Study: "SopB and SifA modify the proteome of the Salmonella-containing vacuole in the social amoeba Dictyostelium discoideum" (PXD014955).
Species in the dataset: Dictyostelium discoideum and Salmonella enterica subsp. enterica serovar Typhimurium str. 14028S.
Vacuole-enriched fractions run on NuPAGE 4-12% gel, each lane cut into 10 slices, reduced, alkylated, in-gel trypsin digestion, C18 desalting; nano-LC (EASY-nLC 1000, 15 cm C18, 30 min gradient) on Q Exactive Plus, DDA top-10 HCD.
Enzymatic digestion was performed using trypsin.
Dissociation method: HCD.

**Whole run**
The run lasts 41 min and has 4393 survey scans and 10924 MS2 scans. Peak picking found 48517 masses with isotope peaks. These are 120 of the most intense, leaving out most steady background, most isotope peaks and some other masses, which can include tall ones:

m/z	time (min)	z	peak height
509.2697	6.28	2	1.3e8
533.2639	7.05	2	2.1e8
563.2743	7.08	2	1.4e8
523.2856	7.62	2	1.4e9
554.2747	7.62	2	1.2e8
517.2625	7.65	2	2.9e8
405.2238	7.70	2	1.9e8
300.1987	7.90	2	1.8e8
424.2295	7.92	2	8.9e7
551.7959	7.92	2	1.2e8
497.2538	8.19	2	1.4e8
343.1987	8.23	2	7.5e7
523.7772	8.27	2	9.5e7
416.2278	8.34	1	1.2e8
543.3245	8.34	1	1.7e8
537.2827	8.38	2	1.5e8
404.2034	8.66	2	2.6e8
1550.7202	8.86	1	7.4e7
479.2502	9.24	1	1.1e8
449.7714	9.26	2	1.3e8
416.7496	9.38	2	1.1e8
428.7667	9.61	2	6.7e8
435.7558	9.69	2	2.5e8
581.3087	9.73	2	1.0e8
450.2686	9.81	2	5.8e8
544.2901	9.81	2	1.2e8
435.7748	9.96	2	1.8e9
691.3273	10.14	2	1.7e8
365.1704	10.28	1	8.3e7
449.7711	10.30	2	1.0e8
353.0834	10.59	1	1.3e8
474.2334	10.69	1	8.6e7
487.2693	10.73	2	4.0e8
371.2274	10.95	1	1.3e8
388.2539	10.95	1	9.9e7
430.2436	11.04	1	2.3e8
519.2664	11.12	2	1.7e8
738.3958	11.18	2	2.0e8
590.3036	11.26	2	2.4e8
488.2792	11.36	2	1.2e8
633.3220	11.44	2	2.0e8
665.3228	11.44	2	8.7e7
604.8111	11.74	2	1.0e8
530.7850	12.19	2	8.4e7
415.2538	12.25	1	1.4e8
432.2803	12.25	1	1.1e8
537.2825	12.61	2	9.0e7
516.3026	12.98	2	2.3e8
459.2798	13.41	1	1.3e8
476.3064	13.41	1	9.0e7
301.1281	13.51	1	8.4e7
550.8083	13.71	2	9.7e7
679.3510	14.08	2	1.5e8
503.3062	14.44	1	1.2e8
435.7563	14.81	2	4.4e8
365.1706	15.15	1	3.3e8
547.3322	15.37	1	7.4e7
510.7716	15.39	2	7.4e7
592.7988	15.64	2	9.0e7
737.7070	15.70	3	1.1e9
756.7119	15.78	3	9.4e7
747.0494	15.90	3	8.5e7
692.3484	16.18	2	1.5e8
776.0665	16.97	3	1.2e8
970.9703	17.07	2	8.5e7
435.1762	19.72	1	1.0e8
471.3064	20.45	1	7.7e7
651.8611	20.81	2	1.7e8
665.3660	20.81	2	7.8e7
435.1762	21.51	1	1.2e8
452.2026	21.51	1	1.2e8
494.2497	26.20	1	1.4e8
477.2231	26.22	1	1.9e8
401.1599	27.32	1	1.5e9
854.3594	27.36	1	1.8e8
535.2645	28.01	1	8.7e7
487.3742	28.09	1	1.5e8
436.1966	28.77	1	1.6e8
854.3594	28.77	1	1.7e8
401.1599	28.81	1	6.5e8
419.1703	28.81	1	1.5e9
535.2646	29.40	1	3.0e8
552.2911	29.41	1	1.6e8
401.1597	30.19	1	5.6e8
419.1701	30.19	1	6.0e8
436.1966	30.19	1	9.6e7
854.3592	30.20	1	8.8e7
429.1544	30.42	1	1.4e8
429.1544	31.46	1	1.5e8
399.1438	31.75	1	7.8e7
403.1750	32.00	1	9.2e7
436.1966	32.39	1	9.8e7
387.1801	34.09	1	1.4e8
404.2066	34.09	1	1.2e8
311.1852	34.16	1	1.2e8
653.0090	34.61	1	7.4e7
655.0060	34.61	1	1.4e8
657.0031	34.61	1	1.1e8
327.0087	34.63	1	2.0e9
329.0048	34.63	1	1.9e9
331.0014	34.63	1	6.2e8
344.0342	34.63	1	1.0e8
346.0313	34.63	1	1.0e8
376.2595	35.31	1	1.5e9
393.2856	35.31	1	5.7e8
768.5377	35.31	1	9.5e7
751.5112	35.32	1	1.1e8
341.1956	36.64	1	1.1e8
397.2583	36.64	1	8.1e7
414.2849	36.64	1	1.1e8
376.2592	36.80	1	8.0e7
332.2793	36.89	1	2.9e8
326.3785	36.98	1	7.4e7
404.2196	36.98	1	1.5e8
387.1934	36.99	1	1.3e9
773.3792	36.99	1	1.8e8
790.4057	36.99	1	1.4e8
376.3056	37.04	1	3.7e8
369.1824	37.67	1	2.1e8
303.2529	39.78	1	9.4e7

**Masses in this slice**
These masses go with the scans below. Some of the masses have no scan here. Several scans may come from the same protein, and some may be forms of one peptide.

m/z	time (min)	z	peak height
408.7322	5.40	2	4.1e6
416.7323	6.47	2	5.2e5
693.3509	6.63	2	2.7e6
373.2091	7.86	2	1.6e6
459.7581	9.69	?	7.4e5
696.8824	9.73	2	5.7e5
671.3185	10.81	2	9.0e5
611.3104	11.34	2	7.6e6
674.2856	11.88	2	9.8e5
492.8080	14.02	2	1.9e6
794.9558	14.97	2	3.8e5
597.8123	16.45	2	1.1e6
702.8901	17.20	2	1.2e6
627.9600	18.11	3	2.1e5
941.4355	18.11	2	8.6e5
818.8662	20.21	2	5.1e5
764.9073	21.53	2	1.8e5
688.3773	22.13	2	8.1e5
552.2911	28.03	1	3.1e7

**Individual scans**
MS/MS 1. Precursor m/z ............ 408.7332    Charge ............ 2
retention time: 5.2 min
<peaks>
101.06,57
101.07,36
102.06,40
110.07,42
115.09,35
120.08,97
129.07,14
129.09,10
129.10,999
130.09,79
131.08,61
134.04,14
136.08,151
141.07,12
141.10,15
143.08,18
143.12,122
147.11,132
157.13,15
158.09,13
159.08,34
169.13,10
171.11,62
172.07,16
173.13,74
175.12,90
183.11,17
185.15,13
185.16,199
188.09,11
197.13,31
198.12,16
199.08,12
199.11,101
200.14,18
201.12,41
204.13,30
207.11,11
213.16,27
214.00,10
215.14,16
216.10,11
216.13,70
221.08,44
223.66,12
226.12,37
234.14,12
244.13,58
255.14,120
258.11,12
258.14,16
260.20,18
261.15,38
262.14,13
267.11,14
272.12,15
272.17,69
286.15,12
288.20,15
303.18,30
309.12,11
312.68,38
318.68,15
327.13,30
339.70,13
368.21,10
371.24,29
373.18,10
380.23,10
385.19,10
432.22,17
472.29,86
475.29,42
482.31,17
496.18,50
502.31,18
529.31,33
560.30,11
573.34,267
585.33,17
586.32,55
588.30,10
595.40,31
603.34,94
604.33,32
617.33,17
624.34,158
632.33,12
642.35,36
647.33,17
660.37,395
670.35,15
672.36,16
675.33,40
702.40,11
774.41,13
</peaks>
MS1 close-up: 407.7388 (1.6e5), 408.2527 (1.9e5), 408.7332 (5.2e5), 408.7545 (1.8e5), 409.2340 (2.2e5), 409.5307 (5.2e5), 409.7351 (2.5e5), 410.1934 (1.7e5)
Ranking: no confident match

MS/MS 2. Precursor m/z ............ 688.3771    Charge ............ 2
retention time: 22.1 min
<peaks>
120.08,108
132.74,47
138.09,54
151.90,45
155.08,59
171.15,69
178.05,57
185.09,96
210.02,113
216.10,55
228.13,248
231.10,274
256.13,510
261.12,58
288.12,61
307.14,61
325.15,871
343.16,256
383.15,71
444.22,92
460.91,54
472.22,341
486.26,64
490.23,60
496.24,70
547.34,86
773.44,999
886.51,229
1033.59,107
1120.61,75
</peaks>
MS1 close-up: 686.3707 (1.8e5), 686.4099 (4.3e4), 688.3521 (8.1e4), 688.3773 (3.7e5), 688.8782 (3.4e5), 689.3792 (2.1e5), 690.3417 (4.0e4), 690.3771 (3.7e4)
Ranking:
1) [Formyl]-VGASFLPESSLLK [90%]
Fragment assignments:
- y5, 547.34
- y7, 773.44
- y8, 886.51
- y9, 1033.59
- y10, 1120.61
- b2, 185.09
- b3, 256.13
- b4, 343.16
- b5, 490.23
- b4-H2O, 325.15
- b5-H2O, 472.22
- a3, 228.13
- int. GAS, 216.10
- immonium F, 120.08

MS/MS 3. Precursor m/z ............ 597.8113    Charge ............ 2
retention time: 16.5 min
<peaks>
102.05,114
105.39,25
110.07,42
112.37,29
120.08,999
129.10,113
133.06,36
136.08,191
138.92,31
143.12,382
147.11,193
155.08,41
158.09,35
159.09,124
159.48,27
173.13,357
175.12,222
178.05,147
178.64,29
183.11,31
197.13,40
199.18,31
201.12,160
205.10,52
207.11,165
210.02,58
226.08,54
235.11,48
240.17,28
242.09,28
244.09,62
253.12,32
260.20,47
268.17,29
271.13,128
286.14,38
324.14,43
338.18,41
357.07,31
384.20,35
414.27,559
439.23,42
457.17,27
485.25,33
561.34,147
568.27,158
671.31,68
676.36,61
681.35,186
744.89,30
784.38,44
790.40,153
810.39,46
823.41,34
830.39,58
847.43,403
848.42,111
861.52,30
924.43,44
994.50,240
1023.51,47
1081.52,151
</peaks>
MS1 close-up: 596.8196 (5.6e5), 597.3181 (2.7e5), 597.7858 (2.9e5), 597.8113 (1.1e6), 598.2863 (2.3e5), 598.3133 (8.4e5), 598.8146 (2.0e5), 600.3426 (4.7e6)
Ranking:
1) LSFGNDFPGIK [99%]
Fragment assignments:
- y1, 147.11
- y2, 260.20
- y4, 414.27
- y5, 561.34
- y6, 676.36
- y7, 790.40
- y8, 847.43
- y9, 994.50
- y10, 1081.52
- b2, 201.12
- y1-H2O, 129.10
- y8-NH3, 830.39
- b2-H2O, 183.11
- a2, 173.13
- int. PG, 155.08
- int. FG, 205.10
- int. SF-CO, 207.11
- int. SF, 235.11
- int. PGI, 268.17
- immonium F, 120.08

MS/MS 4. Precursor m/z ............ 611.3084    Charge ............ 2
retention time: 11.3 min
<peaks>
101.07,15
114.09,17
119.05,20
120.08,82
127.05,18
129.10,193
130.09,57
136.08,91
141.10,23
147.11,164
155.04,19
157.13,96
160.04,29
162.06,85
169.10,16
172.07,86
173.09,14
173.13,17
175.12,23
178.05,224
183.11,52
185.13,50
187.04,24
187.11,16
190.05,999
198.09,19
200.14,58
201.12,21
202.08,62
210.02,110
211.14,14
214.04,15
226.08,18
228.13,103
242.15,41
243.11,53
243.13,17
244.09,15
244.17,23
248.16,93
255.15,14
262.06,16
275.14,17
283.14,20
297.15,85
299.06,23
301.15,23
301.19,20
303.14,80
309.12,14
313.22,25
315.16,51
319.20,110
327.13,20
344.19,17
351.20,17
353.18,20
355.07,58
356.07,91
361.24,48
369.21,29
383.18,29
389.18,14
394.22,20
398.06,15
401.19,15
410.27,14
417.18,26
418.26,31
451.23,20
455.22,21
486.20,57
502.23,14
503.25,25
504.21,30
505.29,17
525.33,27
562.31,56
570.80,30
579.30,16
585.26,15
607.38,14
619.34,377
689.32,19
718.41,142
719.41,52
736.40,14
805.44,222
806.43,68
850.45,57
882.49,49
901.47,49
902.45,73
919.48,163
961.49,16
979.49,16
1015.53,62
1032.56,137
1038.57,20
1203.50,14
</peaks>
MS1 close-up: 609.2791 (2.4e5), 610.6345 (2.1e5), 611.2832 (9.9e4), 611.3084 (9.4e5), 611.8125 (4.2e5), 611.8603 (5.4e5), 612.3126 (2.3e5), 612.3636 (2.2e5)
Ranking:
1) [Acetyl]-M[Oxidation]LNSVGGSVATK [99%]
Fragment assignments:
- y1, 147.11
- y2, 248.16
- y3, 319.20
- y4, 418.26
- y5, 505.29
- y6, 562.31
- y7, 619.34
- y8, 718.41
- y9, 805.44
- y10, 919.48
- y11, 1032.56
- b1, 190.05
- b2, 303.14
- b3, 417.18
- b4, 504.21
- y1-H2O, 129.10
- y1-NH3, 130.09
- y3-H2O, 301.19
- y9-H2O²⁺, 394.22
- y10-H2O, 901.47
- y10-NH3, 902.45
- y10-H2O²⁺, 451.23
- y11-NH3, 1015.53
- b3-CH4SO, 353.18
- b4-H2O, 486.20
- b5-H2O, 585.26
- a1, 162.06
- a2, 275.14
- a3, 389.18
- int. SV-H2O, 169.10
- int. AT, 173.09
- int. SV, 187.11
- int. LN-CO, 200.14
- int. NS, 202.08
- int. LN, 228.13
- int. NSV-H2O, 283.14
- int. LNS-H2O, 297.15
- int. NSV, 301.15
- int. LNS, 315.16

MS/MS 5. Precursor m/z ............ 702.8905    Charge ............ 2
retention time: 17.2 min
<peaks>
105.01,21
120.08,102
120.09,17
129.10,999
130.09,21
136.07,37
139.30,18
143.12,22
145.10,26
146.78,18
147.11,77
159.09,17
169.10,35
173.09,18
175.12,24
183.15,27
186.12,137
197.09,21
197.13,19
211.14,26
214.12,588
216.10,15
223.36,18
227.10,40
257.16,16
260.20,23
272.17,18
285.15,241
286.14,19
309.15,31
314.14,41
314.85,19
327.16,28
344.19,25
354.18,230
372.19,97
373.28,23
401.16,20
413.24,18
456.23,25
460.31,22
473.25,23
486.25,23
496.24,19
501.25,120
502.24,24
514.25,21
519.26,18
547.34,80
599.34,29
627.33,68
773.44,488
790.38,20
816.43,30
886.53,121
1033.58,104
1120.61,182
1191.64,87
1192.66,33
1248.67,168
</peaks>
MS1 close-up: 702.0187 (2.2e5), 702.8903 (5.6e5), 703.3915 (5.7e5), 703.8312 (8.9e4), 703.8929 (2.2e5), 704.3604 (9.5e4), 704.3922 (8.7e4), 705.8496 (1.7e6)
Against scan 2, the neutral mass is about 29.03 Da heavier. Recurring here: that scan's y5, y7, y8, y9 and y10. Moved by the same mass: that scan's b2 to 214.12, b3 to 285.15, b4 to 372.19, b5 to 519.26.
Ranking:
1) [Carbamidomethyl]-VGASFLPESSLLK [85%]
Fragment assignments:
- y1, 147.11
- y2, 260.20
- y3, 373.28
- y4, 460.31
- y5, 547.34
- y7, 773.44
- y8, 886.53
- y9, 1033.58
- y10, 1120.61
- y12, 1248.67
- b2, 214.12
- b3, 285.15
- b4, 372.19
- b5, 519.26
- y1-NH3, 130.09
- b4-H2O, 354.18
- b5-H2O, 501.25
- a1, 129.10
- a2, 186.12
- a3, 257.16
- a4, 344.19
- int. LP-CO, 183.15
- int. LP, 211.14
- int. GAS, 216.10
- int. PE, 227.10
- int. PES, 314.14
- int. PESS, 401.16
- int. PESSL, 514.25
- int. PESSLL, 627.33
- immonium F, 120.08

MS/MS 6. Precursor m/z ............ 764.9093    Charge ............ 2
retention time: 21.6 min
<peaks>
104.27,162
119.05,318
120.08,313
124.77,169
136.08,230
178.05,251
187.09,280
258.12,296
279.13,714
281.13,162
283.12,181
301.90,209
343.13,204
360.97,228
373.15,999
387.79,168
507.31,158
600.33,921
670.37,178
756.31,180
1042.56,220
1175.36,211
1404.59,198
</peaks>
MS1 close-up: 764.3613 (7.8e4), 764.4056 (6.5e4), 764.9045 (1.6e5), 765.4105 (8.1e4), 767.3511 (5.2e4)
Ranking:
1) AWDILSELPLNEK isolated at M+1 [75%]
Fragment assignments:
- y5, 600.33
- y9, 1042.56
- b2, 258.12
- b3, 373.15

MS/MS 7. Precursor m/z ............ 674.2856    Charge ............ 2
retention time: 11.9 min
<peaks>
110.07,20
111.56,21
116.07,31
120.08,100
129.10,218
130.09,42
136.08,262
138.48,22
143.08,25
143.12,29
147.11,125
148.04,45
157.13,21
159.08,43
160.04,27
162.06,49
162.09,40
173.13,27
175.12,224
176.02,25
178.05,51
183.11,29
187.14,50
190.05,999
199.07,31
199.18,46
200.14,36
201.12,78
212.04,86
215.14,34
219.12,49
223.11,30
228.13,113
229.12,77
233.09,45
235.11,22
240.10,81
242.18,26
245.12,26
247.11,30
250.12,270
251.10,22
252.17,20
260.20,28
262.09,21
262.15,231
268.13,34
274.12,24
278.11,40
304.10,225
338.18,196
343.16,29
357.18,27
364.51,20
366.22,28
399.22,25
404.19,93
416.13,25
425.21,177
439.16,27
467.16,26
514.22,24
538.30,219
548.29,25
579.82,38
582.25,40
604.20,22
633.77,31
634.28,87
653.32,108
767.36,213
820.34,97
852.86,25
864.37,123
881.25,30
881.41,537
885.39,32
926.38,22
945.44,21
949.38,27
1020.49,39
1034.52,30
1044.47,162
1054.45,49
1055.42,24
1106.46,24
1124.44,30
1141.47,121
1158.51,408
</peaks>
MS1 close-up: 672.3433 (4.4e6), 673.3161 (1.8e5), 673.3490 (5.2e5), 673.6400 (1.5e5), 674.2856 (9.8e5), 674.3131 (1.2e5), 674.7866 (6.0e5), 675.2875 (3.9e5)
Ranking:
1) [Acetyl]-M[Oxidation]NYNNDLYSR [99%]
Fragment assignments:
- y1, 175.12
- y2, 262.15
- y3, 425.21
- y4, 538.30
- y5, 653.32
- y6, 767.36
- y7, 881.41
- y8, 1044.47
- y9, 1158.51
- b1, 190.05
- b2, 304.10
- b3, 467.16
- y2-NH3, 245.12
- y8-NH3²⁺, 514.22
- b2-CH4SO, 240.10
- a1, 162.06
- a3, 439.16
- int. DL-CO, 201.12
- int. YS-CO, 223.11
- int. DL, 229.12
- int. YS-H2O, 233.09
- int. NY-CO, 250.12
- int. YS, 251.10
- int. NY, 278.11
- int. NDL, 343.16
- immonium Y, 136.08

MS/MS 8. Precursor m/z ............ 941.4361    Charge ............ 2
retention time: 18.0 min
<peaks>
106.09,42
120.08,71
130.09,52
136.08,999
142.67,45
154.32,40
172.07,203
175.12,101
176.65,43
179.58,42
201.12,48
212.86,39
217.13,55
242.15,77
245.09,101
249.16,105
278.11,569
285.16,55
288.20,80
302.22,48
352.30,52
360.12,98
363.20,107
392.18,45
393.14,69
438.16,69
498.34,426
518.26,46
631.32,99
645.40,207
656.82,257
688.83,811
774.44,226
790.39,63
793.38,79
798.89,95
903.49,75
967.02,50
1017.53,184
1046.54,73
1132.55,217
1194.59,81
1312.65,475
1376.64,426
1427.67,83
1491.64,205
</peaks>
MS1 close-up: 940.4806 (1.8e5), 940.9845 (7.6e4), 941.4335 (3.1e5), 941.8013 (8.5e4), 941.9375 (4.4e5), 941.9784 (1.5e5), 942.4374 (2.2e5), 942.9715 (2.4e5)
Ranking:
1) GGYIDPM[Oxidation]DNEEFPILR [99%]
Fragment assignments:
- y1, 175.12
- y2, 288.20
- y4, 498.34
- y5, 645.40
- y6, 774.44
- y7, 903.49
- y8, 1017.53
- y9, 1132.55
- y11, 1376.64
- y11²⁺, 688.83
- b3, 278.11
- y11-CH4SO, 1312.65
- y11-CH4SO²⁺, 656.82
- y12-CH4SO, 1427.67
- int. PM[Oxidation], 245.09
- int. DPM[Oxidation], 360.12
- int. YID, 392.18
- immonium F, 120.08
- immonium Y, 136.08

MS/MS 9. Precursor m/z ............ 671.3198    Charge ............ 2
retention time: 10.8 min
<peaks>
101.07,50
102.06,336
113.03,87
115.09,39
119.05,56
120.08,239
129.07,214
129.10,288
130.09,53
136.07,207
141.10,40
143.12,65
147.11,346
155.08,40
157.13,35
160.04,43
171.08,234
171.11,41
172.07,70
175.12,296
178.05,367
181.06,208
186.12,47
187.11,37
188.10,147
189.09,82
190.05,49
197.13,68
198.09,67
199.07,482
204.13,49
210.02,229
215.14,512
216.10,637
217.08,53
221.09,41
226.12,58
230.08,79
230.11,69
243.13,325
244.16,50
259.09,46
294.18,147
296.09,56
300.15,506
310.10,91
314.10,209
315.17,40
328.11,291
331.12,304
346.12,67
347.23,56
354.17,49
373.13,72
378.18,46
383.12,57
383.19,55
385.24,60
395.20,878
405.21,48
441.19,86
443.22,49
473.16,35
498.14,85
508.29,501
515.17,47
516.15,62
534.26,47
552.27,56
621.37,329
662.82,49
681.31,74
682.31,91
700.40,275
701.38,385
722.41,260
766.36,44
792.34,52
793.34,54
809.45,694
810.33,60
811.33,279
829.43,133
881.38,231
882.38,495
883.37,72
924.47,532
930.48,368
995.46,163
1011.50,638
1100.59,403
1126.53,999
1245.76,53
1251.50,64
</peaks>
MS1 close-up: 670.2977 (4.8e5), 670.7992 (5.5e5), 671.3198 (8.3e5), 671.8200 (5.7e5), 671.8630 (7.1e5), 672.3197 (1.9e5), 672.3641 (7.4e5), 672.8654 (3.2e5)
Ranking:
1) TNDSDSTLIGYR [99%]
Fragment assignments:
- y1, 175.12
- y3, 395.20
- y4, 508.29
- y5, 621.37
- y6, 722.41
- y7, 809.45
- y8, 924.47
- y9, 1011.50
- y10, 1126.53
- b2, 216.10
- b3, 331.12
- y3-NH3, 378.18
- b2-H2O, 198.09
- b2-NH3, 199.07
- b3-NH3, 314.10
- b5-H2O, 515.17
- b5-NH3, 516.15
- a2, 188.10
- int. IG-CO, 143.12
- int. ST-H2O, 171.08
- int. IG, 171.11
- int. ST, 189.09
- int. TL-H2O, 197.13
- int. TL, 215.14
- int. GY, 221.09
- int. ND, 230.08
- int. TLIG, 385.24
- immonium Y, 136.07

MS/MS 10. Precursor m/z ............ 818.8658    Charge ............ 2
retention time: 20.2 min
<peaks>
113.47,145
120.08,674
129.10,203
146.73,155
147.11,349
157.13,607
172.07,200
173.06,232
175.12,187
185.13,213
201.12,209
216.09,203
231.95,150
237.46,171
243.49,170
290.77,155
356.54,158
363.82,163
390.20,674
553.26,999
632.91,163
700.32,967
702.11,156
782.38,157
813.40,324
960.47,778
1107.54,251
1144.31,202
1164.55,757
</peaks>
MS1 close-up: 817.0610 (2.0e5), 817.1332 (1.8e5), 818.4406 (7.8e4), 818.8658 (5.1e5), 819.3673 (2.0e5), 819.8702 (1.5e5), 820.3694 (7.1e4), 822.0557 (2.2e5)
Ranking:
1) DGGNEGFFLFYNEK [99%]
Fragment assignments:
- y1, 147.11
- y3, 390.20
- y4, 553.26
- y5, 700.32
- y6, 813.40
- y7, 960.47
- y8, 1107.54
- y9, 1164.55
- b2, 173.06
- y1-H2O, 129.10
- int. GN, 172.07
- immonium F, 120.08

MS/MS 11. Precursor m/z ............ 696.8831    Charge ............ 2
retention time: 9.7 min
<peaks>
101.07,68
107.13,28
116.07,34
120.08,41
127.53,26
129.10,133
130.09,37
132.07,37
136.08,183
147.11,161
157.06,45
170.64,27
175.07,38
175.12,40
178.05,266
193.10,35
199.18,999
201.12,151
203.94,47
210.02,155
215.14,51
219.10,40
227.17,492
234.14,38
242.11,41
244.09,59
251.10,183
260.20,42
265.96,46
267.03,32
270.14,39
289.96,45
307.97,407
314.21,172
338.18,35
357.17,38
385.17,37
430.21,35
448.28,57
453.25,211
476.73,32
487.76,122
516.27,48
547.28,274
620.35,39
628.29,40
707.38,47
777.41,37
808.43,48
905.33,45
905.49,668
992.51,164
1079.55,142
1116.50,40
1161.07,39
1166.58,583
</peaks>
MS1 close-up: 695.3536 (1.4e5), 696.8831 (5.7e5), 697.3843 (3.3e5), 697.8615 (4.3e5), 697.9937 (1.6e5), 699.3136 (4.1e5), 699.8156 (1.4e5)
Ranking:
1) LLSSSPTSTATSIK [99%]
Fragment assignments:
- y1, 147.11
- y2, 260.20
- y4, 448.28
- y7, 707.38
- y8, 808.43
- y9, 905.49
- y9²⁺, 453.25
- y10, 992.51
- y11, 1079.55
- y12, 1166.58
- b2, 227.17
- b3, 314.21
- y1-H2O, 129.10
- y1-NH3, 130.09
- y10-H2O²⁺, 487.76
- a2, 199.18
- int. SS-H2O, 157.06
- int. SS, 175.07
- int. LS, 201.12

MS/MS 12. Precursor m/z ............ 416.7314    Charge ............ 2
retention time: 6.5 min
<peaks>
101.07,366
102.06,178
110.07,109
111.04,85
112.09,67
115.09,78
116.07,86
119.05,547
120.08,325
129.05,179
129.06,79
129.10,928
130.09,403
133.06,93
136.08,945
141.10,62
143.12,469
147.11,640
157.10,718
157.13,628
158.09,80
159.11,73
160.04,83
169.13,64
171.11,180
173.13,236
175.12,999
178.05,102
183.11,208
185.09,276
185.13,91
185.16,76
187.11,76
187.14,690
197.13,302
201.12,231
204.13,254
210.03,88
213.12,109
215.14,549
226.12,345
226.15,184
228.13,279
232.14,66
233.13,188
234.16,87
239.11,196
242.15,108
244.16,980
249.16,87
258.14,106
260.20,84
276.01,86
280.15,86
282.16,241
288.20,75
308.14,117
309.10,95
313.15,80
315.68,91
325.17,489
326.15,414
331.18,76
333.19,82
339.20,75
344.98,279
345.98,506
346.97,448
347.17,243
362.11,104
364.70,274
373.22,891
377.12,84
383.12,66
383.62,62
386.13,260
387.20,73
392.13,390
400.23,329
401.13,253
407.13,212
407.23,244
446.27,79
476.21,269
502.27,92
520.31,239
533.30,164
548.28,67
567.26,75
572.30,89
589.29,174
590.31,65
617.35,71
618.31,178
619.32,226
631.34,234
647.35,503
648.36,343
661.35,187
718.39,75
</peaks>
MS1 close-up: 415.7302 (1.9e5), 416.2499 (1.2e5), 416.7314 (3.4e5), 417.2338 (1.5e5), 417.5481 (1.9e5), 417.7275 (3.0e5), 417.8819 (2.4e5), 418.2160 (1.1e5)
Ranking:
1) SPQIYPK [90%]
Fragment assignments:
- y1, 147.11
- y2, 244.16
- y3, 407.23
- y4, 520.31
- y5, 648.36
- y6²⁺, 373.22
- b2, 185.09
- b3, 313.15
- b5, 589.29
- y1-H2O, 129.10
- y1-NH3, 130.09
- y2-H2O, 226.15
- y5-NH3, 631.34
- y6-NH3²⁺, 364.70
- a2, 157.10
- int. PQI, 339.20
- int. PQIY, 502.27
- immonium Q, 101.07
- immonium Y, 136.08

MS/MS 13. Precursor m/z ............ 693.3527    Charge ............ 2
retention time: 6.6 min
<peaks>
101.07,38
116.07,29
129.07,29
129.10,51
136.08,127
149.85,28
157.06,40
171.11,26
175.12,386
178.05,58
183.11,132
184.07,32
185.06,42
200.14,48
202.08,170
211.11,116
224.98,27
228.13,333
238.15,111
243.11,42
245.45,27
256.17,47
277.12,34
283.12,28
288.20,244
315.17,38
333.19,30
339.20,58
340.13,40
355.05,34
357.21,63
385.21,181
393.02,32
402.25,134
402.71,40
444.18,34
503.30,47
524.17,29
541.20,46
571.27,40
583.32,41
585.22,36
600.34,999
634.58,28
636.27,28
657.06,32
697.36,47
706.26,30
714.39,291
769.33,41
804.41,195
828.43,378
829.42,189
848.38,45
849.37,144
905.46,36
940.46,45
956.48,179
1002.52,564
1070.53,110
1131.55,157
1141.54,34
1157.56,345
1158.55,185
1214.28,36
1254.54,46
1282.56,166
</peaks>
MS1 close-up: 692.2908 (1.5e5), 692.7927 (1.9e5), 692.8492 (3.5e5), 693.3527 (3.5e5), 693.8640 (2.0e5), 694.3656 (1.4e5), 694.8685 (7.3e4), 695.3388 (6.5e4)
Ranking: no reliable match

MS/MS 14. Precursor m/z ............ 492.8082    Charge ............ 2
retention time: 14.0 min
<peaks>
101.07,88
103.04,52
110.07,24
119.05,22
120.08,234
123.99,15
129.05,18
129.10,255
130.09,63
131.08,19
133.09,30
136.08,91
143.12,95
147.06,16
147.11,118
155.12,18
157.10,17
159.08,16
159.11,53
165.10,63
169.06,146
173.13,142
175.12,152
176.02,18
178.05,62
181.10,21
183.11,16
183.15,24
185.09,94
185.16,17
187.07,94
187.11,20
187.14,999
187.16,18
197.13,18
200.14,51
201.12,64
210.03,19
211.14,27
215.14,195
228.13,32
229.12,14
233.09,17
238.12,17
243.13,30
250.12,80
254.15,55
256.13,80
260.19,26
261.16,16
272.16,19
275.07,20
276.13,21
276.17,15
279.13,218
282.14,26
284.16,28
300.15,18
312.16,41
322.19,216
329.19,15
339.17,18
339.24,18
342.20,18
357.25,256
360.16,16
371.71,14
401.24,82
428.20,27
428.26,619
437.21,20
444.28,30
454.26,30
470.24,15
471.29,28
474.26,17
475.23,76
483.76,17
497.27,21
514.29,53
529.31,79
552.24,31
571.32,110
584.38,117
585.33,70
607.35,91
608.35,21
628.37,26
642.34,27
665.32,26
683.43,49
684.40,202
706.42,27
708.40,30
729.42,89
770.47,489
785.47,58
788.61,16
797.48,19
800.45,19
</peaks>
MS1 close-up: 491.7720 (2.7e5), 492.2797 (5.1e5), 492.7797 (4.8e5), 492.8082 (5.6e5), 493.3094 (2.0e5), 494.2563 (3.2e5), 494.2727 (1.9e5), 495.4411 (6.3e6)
Ranking:
1) TLSVLNPLK [99%]
Fragment assignments:
- y1, 147.11
- y2, 260.19
- y3, 357.25
- y4, 471.29
- y5, 584.38
- y6, 683.43
- y7, 770.47
- b2, 215.14
- b4, 401.24
- b6, 628.37
- y1-H2O, 129.10
- y1-NH3, 130.09
- y3-H2O, 339.24
- y4-NH3, 454.26
- b2-H2O, 197.13
- b3-H2O, 284.16
- b7-NH3, 708.40
- a2, 187.14

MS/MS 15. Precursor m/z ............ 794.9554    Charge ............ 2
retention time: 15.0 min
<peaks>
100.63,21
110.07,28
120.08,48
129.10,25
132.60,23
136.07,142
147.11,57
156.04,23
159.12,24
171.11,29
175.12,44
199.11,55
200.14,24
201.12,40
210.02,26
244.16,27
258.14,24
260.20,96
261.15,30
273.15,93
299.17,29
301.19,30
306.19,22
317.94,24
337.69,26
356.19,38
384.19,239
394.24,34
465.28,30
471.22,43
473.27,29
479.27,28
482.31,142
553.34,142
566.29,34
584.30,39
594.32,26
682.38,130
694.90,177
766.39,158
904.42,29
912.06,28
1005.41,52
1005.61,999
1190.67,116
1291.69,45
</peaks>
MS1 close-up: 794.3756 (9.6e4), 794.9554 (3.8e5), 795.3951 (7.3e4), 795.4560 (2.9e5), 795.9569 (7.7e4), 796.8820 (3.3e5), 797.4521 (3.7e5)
Ranking:
1) LSPTGQPIIEAPPIR [99%]
Fragment assignments:
- y1, 175.12
- y4, 482.31
- y5, 553.34
- y6, 682.38
- y9, 1005.61
- y11, 1190.67
- y13²⁺, 694.90
- b2, 201.12
- b6, 584.30
- y4-NH3, 465.28
- b6-H2O, 566.29
- int. PT-CO, 171.11
- int. PT, 199.11
- int. PTGQ, 384.19

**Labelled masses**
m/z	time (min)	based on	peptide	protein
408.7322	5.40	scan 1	no label	-
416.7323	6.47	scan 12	SPQIYPK	tmem144A
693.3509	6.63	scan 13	no label	-
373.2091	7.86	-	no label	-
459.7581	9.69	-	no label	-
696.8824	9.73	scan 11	LLSSSPTSTATSIK	AAA+ ATPase, core domain-containing protein (Q557G6)
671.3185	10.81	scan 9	TNDSDSTLIGYR	Uncharacterized protein (Q558Z1)
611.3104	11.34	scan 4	[Acetyl]-M[Oxidation]LNSVGGSVATK	Calcium channel flower (Q54CR4)
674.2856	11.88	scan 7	[Acetyl]-M[Oxidation]NYNNDLYSR	Uncharacterized protein (Q558Z1)
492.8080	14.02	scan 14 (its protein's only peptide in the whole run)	TLSVLNPLK	yipf5 (rests on one peptide)
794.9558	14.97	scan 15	LSPTGQPIIEAPPIR	ergic3
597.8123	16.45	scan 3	LSFGNDFPGIK	ergic3
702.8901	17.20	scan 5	[Carbamidomethyl]-VGASFLPESSLLK	Calcium channel flower (Q54CR4)
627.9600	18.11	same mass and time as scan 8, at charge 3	GGYIDPM[Oxidation]DNEEFPILR	tmem144A
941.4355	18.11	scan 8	GGYIDPM[Oxidation]DNEEFPILR	tmem144A
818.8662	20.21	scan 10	DGGNEGFFLFYNEK	Uncharacterized protein (Q558Z1)
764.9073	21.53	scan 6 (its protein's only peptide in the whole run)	AWDILSELPLNEK isolated at M+1 (uncertain)	USP domain-containing protein (Q54DT4), if the peptide is right (rests on one peptide)
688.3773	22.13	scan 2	[Formyl]-VGASFLPESSLLK	Calcium channel flower (Q54CR4)
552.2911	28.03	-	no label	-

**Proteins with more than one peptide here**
- Scans 2, 4 and 5: 2 peptides of Calcium channel flower (DDB_G0292752, Q54CR4). These scans cover residues 1-25 of its 154 residues.
- Scans 3 and 15: 2 peptides of Probable endoplasmic reticulum-Golgi intermediate compartment protein 3 (ergic3, Q54DW2). These scans cover residues 107-121 and 248-258 of its 383 residues.
- Scans 7, 9 and 10: 3 peptides of Uncharacterized protein (DDB_G0272995, Q558Z1). These scans cover residues 1-10, 141-152 and 418-431 of its 1212 residues.
- Scans 8 and 12: 2 peptides of Transmembrane protein 144 homolog A (tmem144A, Q55FV8). These scans cover residues 164-179 and 281-287 of its 369 residues.